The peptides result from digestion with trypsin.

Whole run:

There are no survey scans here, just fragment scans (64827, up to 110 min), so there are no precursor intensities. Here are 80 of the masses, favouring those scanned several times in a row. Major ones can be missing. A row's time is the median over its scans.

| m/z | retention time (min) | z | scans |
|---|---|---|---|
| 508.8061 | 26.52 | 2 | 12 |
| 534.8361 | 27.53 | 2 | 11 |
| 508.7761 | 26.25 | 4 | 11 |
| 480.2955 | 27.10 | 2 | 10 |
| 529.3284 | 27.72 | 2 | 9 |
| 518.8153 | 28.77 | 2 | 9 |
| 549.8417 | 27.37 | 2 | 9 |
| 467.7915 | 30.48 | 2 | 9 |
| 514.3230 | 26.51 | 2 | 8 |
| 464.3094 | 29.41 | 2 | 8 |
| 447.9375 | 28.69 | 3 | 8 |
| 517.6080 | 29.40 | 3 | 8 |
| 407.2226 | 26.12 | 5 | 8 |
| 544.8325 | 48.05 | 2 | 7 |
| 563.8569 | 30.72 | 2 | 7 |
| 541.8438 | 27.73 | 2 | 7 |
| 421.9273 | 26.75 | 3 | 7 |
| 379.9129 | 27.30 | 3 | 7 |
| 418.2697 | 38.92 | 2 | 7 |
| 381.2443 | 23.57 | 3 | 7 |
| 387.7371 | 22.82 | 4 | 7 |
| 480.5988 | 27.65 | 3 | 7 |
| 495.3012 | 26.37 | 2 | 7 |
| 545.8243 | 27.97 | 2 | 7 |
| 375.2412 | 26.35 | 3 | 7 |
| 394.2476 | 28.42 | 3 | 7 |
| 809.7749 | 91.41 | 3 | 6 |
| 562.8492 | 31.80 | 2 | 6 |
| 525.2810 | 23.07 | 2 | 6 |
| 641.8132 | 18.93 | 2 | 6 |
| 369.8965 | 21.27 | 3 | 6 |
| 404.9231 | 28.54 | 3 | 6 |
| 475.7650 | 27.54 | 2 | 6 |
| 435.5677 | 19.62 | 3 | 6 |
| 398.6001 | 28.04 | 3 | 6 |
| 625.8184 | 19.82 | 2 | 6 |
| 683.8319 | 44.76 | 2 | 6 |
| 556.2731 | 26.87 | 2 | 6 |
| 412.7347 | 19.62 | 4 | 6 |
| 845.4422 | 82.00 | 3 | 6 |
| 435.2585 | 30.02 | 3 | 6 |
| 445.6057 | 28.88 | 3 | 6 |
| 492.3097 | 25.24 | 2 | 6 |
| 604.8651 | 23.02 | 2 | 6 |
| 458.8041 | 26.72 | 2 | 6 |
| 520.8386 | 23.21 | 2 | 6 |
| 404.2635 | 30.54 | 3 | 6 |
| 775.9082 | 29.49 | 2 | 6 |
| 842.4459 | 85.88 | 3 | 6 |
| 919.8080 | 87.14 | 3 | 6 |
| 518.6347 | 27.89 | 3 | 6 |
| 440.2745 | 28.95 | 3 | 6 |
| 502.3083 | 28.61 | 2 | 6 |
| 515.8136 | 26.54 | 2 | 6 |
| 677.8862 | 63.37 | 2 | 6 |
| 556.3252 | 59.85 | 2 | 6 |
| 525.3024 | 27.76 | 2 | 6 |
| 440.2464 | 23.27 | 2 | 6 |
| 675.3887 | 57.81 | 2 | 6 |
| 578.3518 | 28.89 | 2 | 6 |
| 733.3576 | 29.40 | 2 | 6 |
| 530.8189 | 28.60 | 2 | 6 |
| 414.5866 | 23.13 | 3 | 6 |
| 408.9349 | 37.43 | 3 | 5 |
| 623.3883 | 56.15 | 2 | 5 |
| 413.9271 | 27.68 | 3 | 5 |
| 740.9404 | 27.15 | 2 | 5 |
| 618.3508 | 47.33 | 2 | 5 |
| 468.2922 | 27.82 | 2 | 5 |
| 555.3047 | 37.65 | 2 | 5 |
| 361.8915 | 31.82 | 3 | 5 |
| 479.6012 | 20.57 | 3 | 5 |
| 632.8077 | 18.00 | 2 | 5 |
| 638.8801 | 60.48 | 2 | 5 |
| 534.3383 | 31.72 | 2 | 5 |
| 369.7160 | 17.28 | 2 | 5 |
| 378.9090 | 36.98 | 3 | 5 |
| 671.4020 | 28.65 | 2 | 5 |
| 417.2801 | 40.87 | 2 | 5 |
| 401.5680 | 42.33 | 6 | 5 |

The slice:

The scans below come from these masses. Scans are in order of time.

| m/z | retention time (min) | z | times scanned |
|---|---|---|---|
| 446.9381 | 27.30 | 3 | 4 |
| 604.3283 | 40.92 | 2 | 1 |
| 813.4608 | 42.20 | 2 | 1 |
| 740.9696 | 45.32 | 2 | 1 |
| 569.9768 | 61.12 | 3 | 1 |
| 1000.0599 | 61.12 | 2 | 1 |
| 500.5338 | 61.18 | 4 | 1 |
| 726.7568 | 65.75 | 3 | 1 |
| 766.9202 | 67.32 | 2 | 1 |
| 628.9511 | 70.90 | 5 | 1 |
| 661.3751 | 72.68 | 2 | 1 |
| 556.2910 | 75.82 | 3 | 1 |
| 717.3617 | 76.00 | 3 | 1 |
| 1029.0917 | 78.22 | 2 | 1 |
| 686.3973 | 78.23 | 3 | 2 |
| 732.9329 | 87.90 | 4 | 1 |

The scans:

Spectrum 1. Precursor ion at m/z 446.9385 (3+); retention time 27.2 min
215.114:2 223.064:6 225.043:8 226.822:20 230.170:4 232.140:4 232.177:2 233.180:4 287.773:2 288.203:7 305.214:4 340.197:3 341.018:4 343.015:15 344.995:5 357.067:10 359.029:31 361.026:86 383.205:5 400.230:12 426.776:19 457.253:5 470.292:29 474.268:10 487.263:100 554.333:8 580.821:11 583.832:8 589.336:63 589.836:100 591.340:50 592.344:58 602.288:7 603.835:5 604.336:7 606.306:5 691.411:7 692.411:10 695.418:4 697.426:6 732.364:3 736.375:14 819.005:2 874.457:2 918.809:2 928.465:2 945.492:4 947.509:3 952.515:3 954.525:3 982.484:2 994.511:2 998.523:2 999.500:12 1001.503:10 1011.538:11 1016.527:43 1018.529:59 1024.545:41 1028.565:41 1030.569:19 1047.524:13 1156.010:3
Ion assignments: 232.14 y2, 400.23 y4, 487.26 y5, 602.29 y6, 426.78 b2++, 470.29 b3++, 554.33 b5++, 215.11 y2-NH3, 383.21 y4-NH3, 305.21 cleaved tag
Candidates, best first:
  (tmtpro)-K(tmtpro)DSPAGR	strong

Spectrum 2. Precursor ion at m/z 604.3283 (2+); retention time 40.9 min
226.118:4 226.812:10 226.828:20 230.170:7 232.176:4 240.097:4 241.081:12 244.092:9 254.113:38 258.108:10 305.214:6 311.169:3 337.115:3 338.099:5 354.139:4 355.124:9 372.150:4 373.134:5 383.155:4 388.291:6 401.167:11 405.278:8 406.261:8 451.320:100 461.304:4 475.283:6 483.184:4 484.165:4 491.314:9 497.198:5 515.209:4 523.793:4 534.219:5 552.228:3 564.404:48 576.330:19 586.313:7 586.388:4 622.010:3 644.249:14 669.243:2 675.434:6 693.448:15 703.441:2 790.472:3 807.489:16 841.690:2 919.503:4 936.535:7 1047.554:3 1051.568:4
Ion assignments: 451.32 y1, 564.40 y2, 693.45 y3, 807.49 y4, 936.54 y5, 401.17 b3, 515.21 b4, 644.25 b5, 675.43 y3-H2O, 790.47 y4-NH3, 919.50 y5-NH3, 1047.55 y6-NH3, 523.79 y6-H2O++, 254.11 b2-H2O, 383.16 b3-H2O, 497.20 b4-H2O, 240.10 internal QE-H2O, 244.09 internal EN, 258.11 internal QE, 354.14 internal QEN-H2O, 355.12 internal ENE-H2O, 372.15 internal QEN, 373.13 internal ENE, 305.21 cleaved tag
Candidates, best first:
  (ac)-TQENEIK(tmtpro)	very strong

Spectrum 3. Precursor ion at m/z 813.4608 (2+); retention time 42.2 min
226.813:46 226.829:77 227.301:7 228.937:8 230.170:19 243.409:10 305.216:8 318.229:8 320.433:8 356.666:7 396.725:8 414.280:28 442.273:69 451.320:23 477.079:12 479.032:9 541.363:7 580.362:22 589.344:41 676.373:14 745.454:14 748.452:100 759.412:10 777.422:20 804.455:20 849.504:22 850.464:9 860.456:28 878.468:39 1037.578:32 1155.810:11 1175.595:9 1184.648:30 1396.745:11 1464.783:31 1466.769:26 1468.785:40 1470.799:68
Ion assignments: 451.32 y1, 580.36 y2, 748.45 y4, 849.50 y5, 1037.58 y7, 1184.65 y8, 442.27 b1, 589.34 b2, 676.37 b3, 777.42 b4, 878.47 b5, 1175.60 b8, 759.41 b4-H2O, 860.46 b5-H2O, 414.28 a1, 804.46 precursor-H2O++, 305.22 cleaved tag
Candidates, best first:
  (tmtpro)-HFSTTPAEK(tmtpro)	very strong

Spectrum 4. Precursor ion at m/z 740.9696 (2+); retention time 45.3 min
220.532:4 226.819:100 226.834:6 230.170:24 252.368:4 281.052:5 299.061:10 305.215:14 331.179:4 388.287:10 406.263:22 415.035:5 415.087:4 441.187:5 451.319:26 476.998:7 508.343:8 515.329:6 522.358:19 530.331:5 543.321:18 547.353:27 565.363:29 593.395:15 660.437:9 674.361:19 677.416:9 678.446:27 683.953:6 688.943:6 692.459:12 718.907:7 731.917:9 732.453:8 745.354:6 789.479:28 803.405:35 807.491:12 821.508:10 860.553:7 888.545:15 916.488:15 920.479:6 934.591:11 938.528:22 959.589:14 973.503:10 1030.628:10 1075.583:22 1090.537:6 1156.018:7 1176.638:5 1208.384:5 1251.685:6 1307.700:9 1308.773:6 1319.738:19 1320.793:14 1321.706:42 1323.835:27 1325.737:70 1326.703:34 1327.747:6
Ion assignments: 451.32 y1, 522.36 y2, 593.40 y3, 692.46 y4, 821.51 y5, 934.59 y6, 683.95 y7++, 547.35 b2, 660.44 b3, 789.48 b4, 888.55 b5, 959.59 b6, 1030.63 b7, 530.33 b2-NH3, 860.55 a5, 732.45 precursor-NH3++, 305.22 cleaved tag
Candidates, best first:
  NK(tmtpro)LEVAAK(tmtpro)	very strong

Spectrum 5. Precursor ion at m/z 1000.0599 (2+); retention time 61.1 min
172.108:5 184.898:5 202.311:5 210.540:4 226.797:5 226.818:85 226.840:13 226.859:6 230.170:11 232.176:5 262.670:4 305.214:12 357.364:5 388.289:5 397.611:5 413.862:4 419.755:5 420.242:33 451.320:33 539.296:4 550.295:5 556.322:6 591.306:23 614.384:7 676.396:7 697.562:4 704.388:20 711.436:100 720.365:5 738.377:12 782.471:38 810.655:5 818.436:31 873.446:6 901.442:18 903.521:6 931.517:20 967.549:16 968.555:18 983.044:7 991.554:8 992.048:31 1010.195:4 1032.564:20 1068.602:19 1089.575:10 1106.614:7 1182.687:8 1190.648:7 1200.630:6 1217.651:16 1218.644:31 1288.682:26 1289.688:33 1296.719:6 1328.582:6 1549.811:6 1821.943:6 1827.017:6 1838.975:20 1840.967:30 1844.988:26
Ion assignments: 451.32 y1, 614.38 y2, 711.44 y3, 782.47 y4, 967.55 y6, 1068.60 y7, 420.24 b1, 591.31 b3, 704.39 b4, 818.44 b5, 931.52 b6, 1032.56 b7, 1217.65 b9, 1288.68 b10, 676.40 a4, 903.52 a6, 991.55 precursor-NH3++, 305.21 cleaved tag, 968.56 y6 M+1, 1289.69 b10 M+1
Candidates, best first:
  (tmtpro)-DGNLNLTGQAPYK(tmtpro)	very strong

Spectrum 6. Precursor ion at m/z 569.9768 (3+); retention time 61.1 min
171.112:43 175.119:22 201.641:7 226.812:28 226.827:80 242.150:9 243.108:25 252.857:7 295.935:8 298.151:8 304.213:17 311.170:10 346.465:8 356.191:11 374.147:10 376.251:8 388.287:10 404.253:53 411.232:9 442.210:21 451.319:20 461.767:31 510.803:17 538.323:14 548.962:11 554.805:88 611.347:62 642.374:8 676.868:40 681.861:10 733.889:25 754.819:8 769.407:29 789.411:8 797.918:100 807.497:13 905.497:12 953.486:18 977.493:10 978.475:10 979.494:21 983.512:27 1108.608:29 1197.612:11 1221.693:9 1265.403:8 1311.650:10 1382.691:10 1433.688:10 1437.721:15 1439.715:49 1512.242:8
Ion assignments: 175.12 y1, 304.21 y2++, 807.50 y4, 404.25 y4++, 461.77 y5++, 1108.61 y6, 554.81 y6++, 1221.69 y7, 611.35 y7++, 676.87 y8++, 733.89 y9++, 769.41 y10++, 797.92 y11++, 171.11 b2, 242.15 b3, 356.19 b4, 905.50 y5-NH3, 789.41 y11-NH3++, 243.11 internal GAN, 374.15 internal GANM
Candidates, best first:
  IGANMIWDAEK(tmtpro)R	very strong

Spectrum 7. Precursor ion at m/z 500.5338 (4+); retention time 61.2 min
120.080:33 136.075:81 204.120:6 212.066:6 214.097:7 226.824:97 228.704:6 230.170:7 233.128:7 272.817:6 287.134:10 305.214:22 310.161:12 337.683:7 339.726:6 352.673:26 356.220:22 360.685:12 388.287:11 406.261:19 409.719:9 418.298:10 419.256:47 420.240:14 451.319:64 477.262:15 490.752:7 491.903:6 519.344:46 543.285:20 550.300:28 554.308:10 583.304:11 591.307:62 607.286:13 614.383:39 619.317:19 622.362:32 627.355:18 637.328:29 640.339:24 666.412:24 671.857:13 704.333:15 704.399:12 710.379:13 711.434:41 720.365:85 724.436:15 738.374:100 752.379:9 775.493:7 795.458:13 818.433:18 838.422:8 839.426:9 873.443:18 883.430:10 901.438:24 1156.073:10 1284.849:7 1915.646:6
Same neutral mass as scan 5, in a different charge state and at about the same time. Shared peaks include that scan's b1, b3, b5, y1, y2 and y3.
Ion assignments: 451.32 y1, 614.38 y2, 711.43 y3, 356.22 y3++, 420.24 b1, 477.26 b2, 591.31 b3, 818.43 b5, 287.13 internal TGQ, 136.08 Imm-Y, 305.21 cleaved tag
Candidates, best first:
  (tmtpro)-DGNLNLTGQAPYK(tmtpro)	very strong

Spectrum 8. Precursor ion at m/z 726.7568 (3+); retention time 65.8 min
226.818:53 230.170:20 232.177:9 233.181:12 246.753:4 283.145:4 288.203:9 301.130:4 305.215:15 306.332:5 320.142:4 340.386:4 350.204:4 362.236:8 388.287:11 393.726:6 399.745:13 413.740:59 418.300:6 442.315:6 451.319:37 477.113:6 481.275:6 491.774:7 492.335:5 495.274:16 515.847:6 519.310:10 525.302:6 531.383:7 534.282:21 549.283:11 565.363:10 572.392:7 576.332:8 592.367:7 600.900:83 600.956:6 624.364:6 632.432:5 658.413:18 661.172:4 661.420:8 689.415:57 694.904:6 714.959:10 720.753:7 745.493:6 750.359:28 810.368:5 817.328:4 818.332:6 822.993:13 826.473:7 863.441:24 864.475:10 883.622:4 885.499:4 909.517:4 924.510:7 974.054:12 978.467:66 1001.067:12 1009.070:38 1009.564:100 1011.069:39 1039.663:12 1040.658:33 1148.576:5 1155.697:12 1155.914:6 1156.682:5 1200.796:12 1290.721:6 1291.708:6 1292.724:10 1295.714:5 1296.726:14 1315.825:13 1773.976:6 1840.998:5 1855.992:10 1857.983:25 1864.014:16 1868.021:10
Ion assignments: 451.32 y1, 883.62 y2, 442.32 y2++, 515.85 y3++, 572.39 y4++, 1200.80 y5, 600.90 y5++, 1315.83 y6, 658.41 y6++, 714.96 y7++, 822.99 y9++, 362.24 b1, 534.28 b3, 750.36 b5, 863.44 b6, 978.47 b7, 1148.58 b9, 864.48 b11++, 720.75 precursor-H2O+++, 305.22 cleaved tag
Candidates, best first:
  (tmtpro)-GGDSELN(deam)GLFK(tmtpro)K(tmtpro)	very strong

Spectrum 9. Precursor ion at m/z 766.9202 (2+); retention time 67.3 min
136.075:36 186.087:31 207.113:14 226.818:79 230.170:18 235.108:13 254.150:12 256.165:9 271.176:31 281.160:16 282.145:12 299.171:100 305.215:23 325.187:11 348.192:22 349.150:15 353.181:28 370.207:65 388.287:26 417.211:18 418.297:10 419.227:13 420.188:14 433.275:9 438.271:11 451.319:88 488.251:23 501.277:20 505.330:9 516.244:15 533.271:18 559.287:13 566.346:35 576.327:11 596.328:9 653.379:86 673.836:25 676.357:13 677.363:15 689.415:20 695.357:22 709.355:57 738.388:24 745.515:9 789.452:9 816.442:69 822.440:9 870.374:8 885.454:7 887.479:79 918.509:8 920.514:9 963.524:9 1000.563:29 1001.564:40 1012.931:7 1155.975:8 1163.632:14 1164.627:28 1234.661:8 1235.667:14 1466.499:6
Ion assignments: 451.32 y1, 566.35 y2, 653.38 y3, 816.44 y4, 887.48 y5, 1000.56 y6, 1163.63 y7, 1234.66 y8, 186.09 b2, 299.17 b3, 370.21 b4, 533.27 b5, 281.16 b3-H2O, 282.15 b3-NH3, 353.18 b4-NH3, 516.24 b5-NH3, 271.18 a3, 207.11 internal AY-CO, 235.11 internal AY, 256.17 internal ALA, 348.19 internal LAY, 419.23 internal ALAY, 136.08 Imm-Y, 305.22 cleaved tag
Candidates, best first:
  NALAYLAYSDK(tmtpro)	very strong

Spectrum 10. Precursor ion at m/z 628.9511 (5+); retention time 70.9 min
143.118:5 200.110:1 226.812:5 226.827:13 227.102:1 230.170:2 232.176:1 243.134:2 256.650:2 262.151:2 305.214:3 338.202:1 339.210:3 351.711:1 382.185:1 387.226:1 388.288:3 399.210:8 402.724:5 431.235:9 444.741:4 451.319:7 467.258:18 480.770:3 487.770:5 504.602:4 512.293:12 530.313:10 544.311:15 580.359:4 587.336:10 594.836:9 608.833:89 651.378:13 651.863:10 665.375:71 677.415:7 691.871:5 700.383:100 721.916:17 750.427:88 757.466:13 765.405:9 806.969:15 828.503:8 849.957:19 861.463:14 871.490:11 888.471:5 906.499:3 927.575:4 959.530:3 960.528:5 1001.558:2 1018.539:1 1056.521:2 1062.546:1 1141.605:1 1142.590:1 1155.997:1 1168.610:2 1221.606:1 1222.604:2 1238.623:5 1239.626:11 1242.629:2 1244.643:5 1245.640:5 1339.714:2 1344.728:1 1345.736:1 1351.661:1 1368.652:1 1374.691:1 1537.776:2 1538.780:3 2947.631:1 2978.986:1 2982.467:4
Ion assignments: 262.15 y2, 399.21 y3, 200.11 y3++, 512.29 y4, 256.65 y4++, 530.31 y6++, 587.34 y7++, 651.86 y8++, 700.38 y9++, 467.26 y9+++, 849.96 y12++, 906.50 y13++, 487.77 b7++, 544.31 b8++, 608.83 b9++, 665.38 b10++, 721.92 b11++, 750.43 b12++, 806.97 b13++, 871.49 b14++, 960.53 b21+++, 382.19 y3-NH3, 691.87 y9-NH3++, 227.10 internal EP, 243.13 internal IE, 888.47 internal PENK(tmtpro)D, 1001.56 internal PENK(tmtpro)DI, 305.21 cleaved tag
Candidates, best first:
  (tmtpro)-GGNIRDGIELLGLEPENK(tmtpro)DIHSR	very strong

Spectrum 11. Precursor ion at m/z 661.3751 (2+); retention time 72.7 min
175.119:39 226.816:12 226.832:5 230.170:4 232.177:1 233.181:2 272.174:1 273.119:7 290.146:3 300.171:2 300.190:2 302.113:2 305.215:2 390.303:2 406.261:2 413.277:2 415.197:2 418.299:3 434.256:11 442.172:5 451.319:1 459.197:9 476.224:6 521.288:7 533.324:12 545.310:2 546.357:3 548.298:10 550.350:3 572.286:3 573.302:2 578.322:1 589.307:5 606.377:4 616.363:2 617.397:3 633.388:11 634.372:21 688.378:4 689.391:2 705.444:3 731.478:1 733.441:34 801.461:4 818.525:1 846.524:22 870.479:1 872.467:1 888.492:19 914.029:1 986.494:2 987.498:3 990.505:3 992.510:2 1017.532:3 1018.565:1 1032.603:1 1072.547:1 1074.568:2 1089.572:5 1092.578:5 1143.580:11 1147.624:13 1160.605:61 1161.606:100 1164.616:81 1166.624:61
Ion assignments: 175.12 y1, 290.15 y2, 476.22 y3, 589.31 y4, 688.38 y5, 801.46 y6, 888.49 y7, 434.26 b1, 521.29 b2, 634.37 b3, 733.44 b4, 846.52 b5, 1032.60 b6, 1147.62 b7, 273.12 y2-NH3, 459.20 y3-NH3, 572.29 y4-NH3, 870.48 y7-H2O, 616.36 b3-H2O, 406.26 a1, 606.38 a3, 705.44 a4, 818.53 a5, 300.19 internal SLV, 413.28 internal SLVL, 415.20 internal LWD, 305.22 cleaved tag
Candidates, best first:
  (tmtpro)-ESLVLWDR	very strong

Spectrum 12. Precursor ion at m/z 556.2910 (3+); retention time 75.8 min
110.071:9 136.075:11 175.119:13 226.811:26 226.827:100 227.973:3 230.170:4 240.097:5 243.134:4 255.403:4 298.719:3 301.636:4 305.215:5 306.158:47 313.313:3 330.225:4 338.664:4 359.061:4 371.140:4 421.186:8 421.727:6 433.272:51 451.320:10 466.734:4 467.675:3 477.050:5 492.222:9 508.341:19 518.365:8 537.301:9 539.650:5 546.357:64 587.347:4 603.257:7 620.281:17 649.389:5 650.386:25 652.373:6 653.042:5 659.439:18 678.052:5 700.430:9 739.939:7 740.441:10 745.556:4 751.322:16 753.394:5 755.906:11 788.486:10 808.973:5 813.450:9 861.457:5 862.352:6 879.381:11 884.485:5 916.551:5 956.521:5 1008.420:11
Ion assignments: 175.12 y1, 306.16 y2, 421.19 y3, 492.22 y4, 620.28 y5, 751.32 y6, 879.38 y7, 1008.42 y8, 433.27 b1, 546.36 b2, 659.44 b3, 788.49 b4, 603.26 y5-NH3, 301.64 y5-H2O++, 862.35 y7-NH3, 518.37 a2, 243.13 internal LE, 305.22 cleaved tag
Candidates, best first:
  (tmtpro)-QLLEQMQADMR	very strong

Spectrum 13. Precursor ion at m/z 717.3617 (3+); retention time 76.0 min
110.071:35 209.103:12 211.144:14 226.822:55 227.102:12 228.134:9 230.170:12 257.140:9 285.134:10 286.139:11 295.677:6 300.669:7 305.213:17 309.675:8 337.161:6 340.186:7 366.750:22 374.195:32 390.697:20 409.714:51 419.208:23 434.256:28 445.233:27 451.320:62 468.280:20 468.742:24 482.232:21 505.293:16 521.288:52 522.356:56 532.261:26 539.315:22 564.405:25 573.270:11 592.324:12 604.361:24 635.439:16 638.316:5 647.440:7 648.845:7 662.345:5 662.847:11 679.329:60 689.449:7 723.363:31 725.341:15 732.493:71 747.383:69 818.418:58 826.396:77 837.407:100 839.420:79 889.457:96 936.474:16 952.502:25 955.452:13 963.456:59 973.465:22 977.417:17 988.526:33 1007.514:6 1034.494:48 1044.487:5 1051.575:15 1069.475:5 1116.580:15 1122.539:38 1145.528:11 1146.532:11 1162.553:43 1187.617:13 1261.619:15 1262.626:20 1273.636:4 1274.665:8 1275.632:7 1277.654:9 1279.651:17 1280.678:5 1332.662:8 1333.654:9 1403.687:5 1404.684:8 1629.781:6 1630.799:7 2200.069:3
Ion assignments: 532.26 y4, 679.33 y5, 826.40 y6, 963.46 y7, 482.23 y7++, 1034.49 y8, 1162.55 y9, 1261.62 y10, 1332.66 y11, 1403.69 y12, 1629.78 y14, 434.26 b1, 521.29 b2, 747.38 b4, 818.42 b5, 889.46 b6, 988.53 b7, 1116.58 b8, 1187.62 b9, 662.85 b10++, 1145.53 y9-NH3, 573.27 y9-NH3++, 337.16 internal QAH, 110.07 Imm-H, 305.21 cleaved tag, 1146.53 y9-NH3 M+1, 1262.63 y10 M+1, 1333.65 y11 M+1, 1404.68 y12 M+1
Candidates, best first:
  (tmtpro)-ESPEAAVQAHFFGNWR	very strong

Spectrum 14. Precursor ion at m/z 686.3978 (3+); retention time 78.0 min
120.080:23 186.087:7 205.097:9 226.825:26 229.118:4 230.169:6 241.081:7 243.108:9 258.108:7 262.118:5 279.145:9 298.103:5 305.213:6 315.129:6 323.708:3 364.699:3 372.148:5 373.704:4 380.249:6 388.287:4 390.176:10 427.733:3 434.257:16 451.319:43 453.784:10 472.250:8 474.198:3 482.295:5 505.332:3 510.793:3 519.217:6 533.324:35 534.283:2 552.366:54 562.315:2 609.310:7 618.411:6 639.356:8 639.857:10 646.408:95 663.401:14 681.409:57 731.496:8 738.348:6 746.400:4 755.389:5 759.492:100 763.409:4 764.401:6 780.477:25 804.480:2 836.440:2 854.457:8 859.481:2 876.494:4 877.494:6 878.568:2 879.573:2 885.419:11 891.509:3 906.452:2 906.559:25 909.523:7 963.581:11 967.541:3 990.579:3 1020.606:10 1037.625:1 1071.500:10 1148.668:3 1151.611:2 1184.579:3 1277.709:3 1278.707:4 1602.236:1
Ion assignments: 451.32 y1, 552.37 y2, 681.41 y3, 780.48 y4, 909.52 y5, 1151.61 y8, 434.26 b1, 533.32 b2, 646.41 b3, 759.49 b4, 906.56 b5, 963.58 b6, 1020.61 b7, 1148.67 b8, 1277.71 b9, 663.40 y3-H2O, 891.51 y5-H2O, 505.33 a2, 618.41 a3, 731.50 a4, 878.57 a5, 186.09 internal GQ, 205.10 internal FG, 229.12 internal EV, 243.11 internal GGQ, 258.11 internal QE, 262.12 internal FGG, 315.13 internal GQE, 372.15 internal GGQE, 390.18 internal FGGQ, 120.08 Imm-F, 305.21 cleaved tag, 879.57 a5 M+1, 1278.71 b9 M+1
Candidates, best first:
  (tmtpro)-EVLIFGGQEVETK(tmtpro)	very strong

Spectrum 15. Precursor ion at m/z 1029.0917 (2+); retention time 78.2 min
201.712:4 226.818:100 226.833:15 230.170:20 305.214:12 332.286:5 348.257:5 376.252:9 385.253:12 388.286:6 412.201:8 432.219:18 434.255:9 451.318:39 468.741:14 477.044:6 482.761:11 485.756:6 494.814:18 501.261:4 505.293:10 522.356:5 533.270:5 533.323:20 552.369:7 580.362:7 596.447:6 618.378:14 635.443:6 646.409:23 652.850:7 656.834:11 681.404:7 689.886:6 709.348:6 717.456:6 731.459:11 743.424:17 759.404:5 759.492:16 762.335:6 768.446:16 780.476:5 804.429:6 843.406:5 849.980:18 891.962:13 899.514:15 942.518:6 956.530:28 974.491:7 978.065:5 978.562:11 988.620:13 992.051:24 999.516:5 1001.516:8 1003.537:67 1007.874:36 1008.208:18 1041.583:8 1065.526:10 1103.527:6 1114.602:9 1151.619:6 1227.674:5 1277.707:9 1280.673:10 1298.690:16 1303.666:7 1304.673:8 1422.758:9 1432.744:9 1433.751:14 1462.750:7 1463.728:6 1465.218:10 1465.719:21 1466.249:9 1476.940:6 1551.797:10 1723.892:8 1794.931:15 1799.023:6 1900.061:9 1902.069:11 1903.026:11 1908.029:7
Same neutral mass as scan 14, in a different charge state and at about the same time. The peaks in common include scan 14's b3, b4, b9, y1, y2, y3, y4 and y8.
Ion assignments: 451.32 y1, 552.37 y2, 681.40 y3, 780.48 y4, 1151.62 y8, 1298.69 y9, 434.26 b1, 533.32 b2, 646.41 b3, 759.49 b4, 1277.71 b9, 1280.67 y9-H2O, 305.21 cleaved tag
Candidates, best first:
  (tmtpro)-EVLIFGGQEVETK(tmtpro)	very strong
Looks chimeric with: (tmtpro)-AELLAGEK(tmtpro)DYVNAVPYYEK(tmtpro) (3+), giving 505.29 b2, 580.36 y2, 618.38 b3, 731.46 b4, 743.42 y3, 1003.54 y5

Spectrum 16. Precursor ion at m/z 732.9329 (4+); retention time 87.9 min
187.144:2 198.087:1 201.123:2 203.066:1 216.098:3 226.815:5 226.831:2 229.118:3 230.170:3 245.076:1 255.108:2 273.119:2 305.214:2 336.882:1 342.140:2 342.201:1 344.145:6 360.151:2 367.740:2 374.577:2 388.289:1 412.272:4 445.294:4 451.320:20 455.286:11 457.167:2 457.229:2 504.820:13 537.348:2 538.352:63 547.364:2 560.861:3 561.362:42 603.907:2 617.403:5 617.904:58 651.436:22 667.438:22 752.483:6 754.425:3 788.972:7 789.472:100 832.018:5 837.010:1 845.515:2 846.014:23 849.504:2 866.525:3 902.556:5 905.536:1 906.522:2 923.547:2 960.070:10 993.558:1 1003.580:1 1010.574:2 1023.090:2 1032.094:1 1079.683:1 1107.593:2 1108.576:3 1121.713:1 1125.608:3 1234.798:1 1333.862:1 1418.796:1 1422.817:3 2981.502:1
Ion assignments: 451.32 y1, 538.35 y2, 651.44 y3, 752.48 y4, 866.53 y5, 923.55 y6, 1010.57 y7, 1125.61 y8, 455.29 b3++, 504.82 b4++, 1121.71 b5, 561.36 b5++, 1234.80 b6, 617.90 b6++, 1333.86 b7, 667.44 b7++, 789.47 b9++, 846.01 b10++, 902.56 b11++, 960.07 b12++, 1003.58 b13++, 1032.09 b14++, 367.74 y4-H2O++, 849.50 y5-NH3, 905.54 y6-H2O, 906.52 y6-NH3, 993.56 y7-NH3, 1107.59 y8-H2O, 1108.58 y8-NH3, 837.01 b10-H2O++, 1023.09 b14-H2O++, 198.09 internal NT-H2O, 201.12 internal LS, 203.07 internal DS, 216.10 internal NT, 229.12 internal VE, 245.08 internal ED, 255.11 internal GNT-H2O, 273.12 internal GNT, 342.20 internal IVE, 344.15 internal VED, 360.15 internal SGNT, 457.23 internal IVED, 305.21 cleaved tag
Candidates, best first:
  (tmtpro)-GK(tmtpro)DVLIVEDIIDSGNTLSK(tmtpro)	very strong

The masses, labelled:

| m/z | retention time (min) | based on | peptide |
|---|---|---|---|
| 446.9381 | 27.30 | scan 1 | (tmtpro)-K(tmtpro)DSPAGR |
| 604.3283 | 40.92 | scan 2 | (ac)-TQENEIK(tmtpro) |
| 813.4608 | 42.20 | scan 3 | (tmtpro)-HFSTTPAEK(tmtpro) |
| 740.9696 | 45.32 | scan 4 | NK(tmtpro)LEVAAK(tmtpro) |
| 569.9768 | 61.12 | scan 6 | IGANMIWDAEK(tmtpro)R |
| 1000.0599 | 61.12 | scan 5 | (tmtpro)-DGNLNLTGQAPYK(tmtpro) |
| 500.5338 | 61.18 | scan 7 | (tmtpro)-DGNLNLTGQAPYK(tmtpro) |
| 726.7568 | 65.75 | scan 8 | (tmtpro)-GGDSELN(deam)GLFK(tmtpro)K(tmtpro) |
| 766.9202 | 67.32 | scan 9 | NALAYLAYSDK(tmtpro) |
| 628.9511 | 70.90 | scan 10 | (tmtpro)-GGNIRDGIELLGLEPENK(tmtpro)DIHSR |
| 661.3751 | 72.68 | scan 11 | (tmtpro)-ESLVLWDR |
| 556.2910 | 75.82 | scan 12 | (tmtpro)-QLLEQMQADMR |
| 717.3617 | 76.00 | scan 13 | (tmtpro)-ESPEAAVQAHFFGNWR |
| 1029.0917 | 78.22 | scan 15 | (tmtpro)-EVLIFGGQEVETK(tmtpro) |
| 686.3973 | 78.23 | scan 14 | (tmtpro)-EVLIFGGQEVETK(tmtpro) |
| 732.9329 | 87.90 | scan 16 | (tmtpro)-GK(tmtpro)DVLIVEDIIDSGNTLSK(tmtpro) |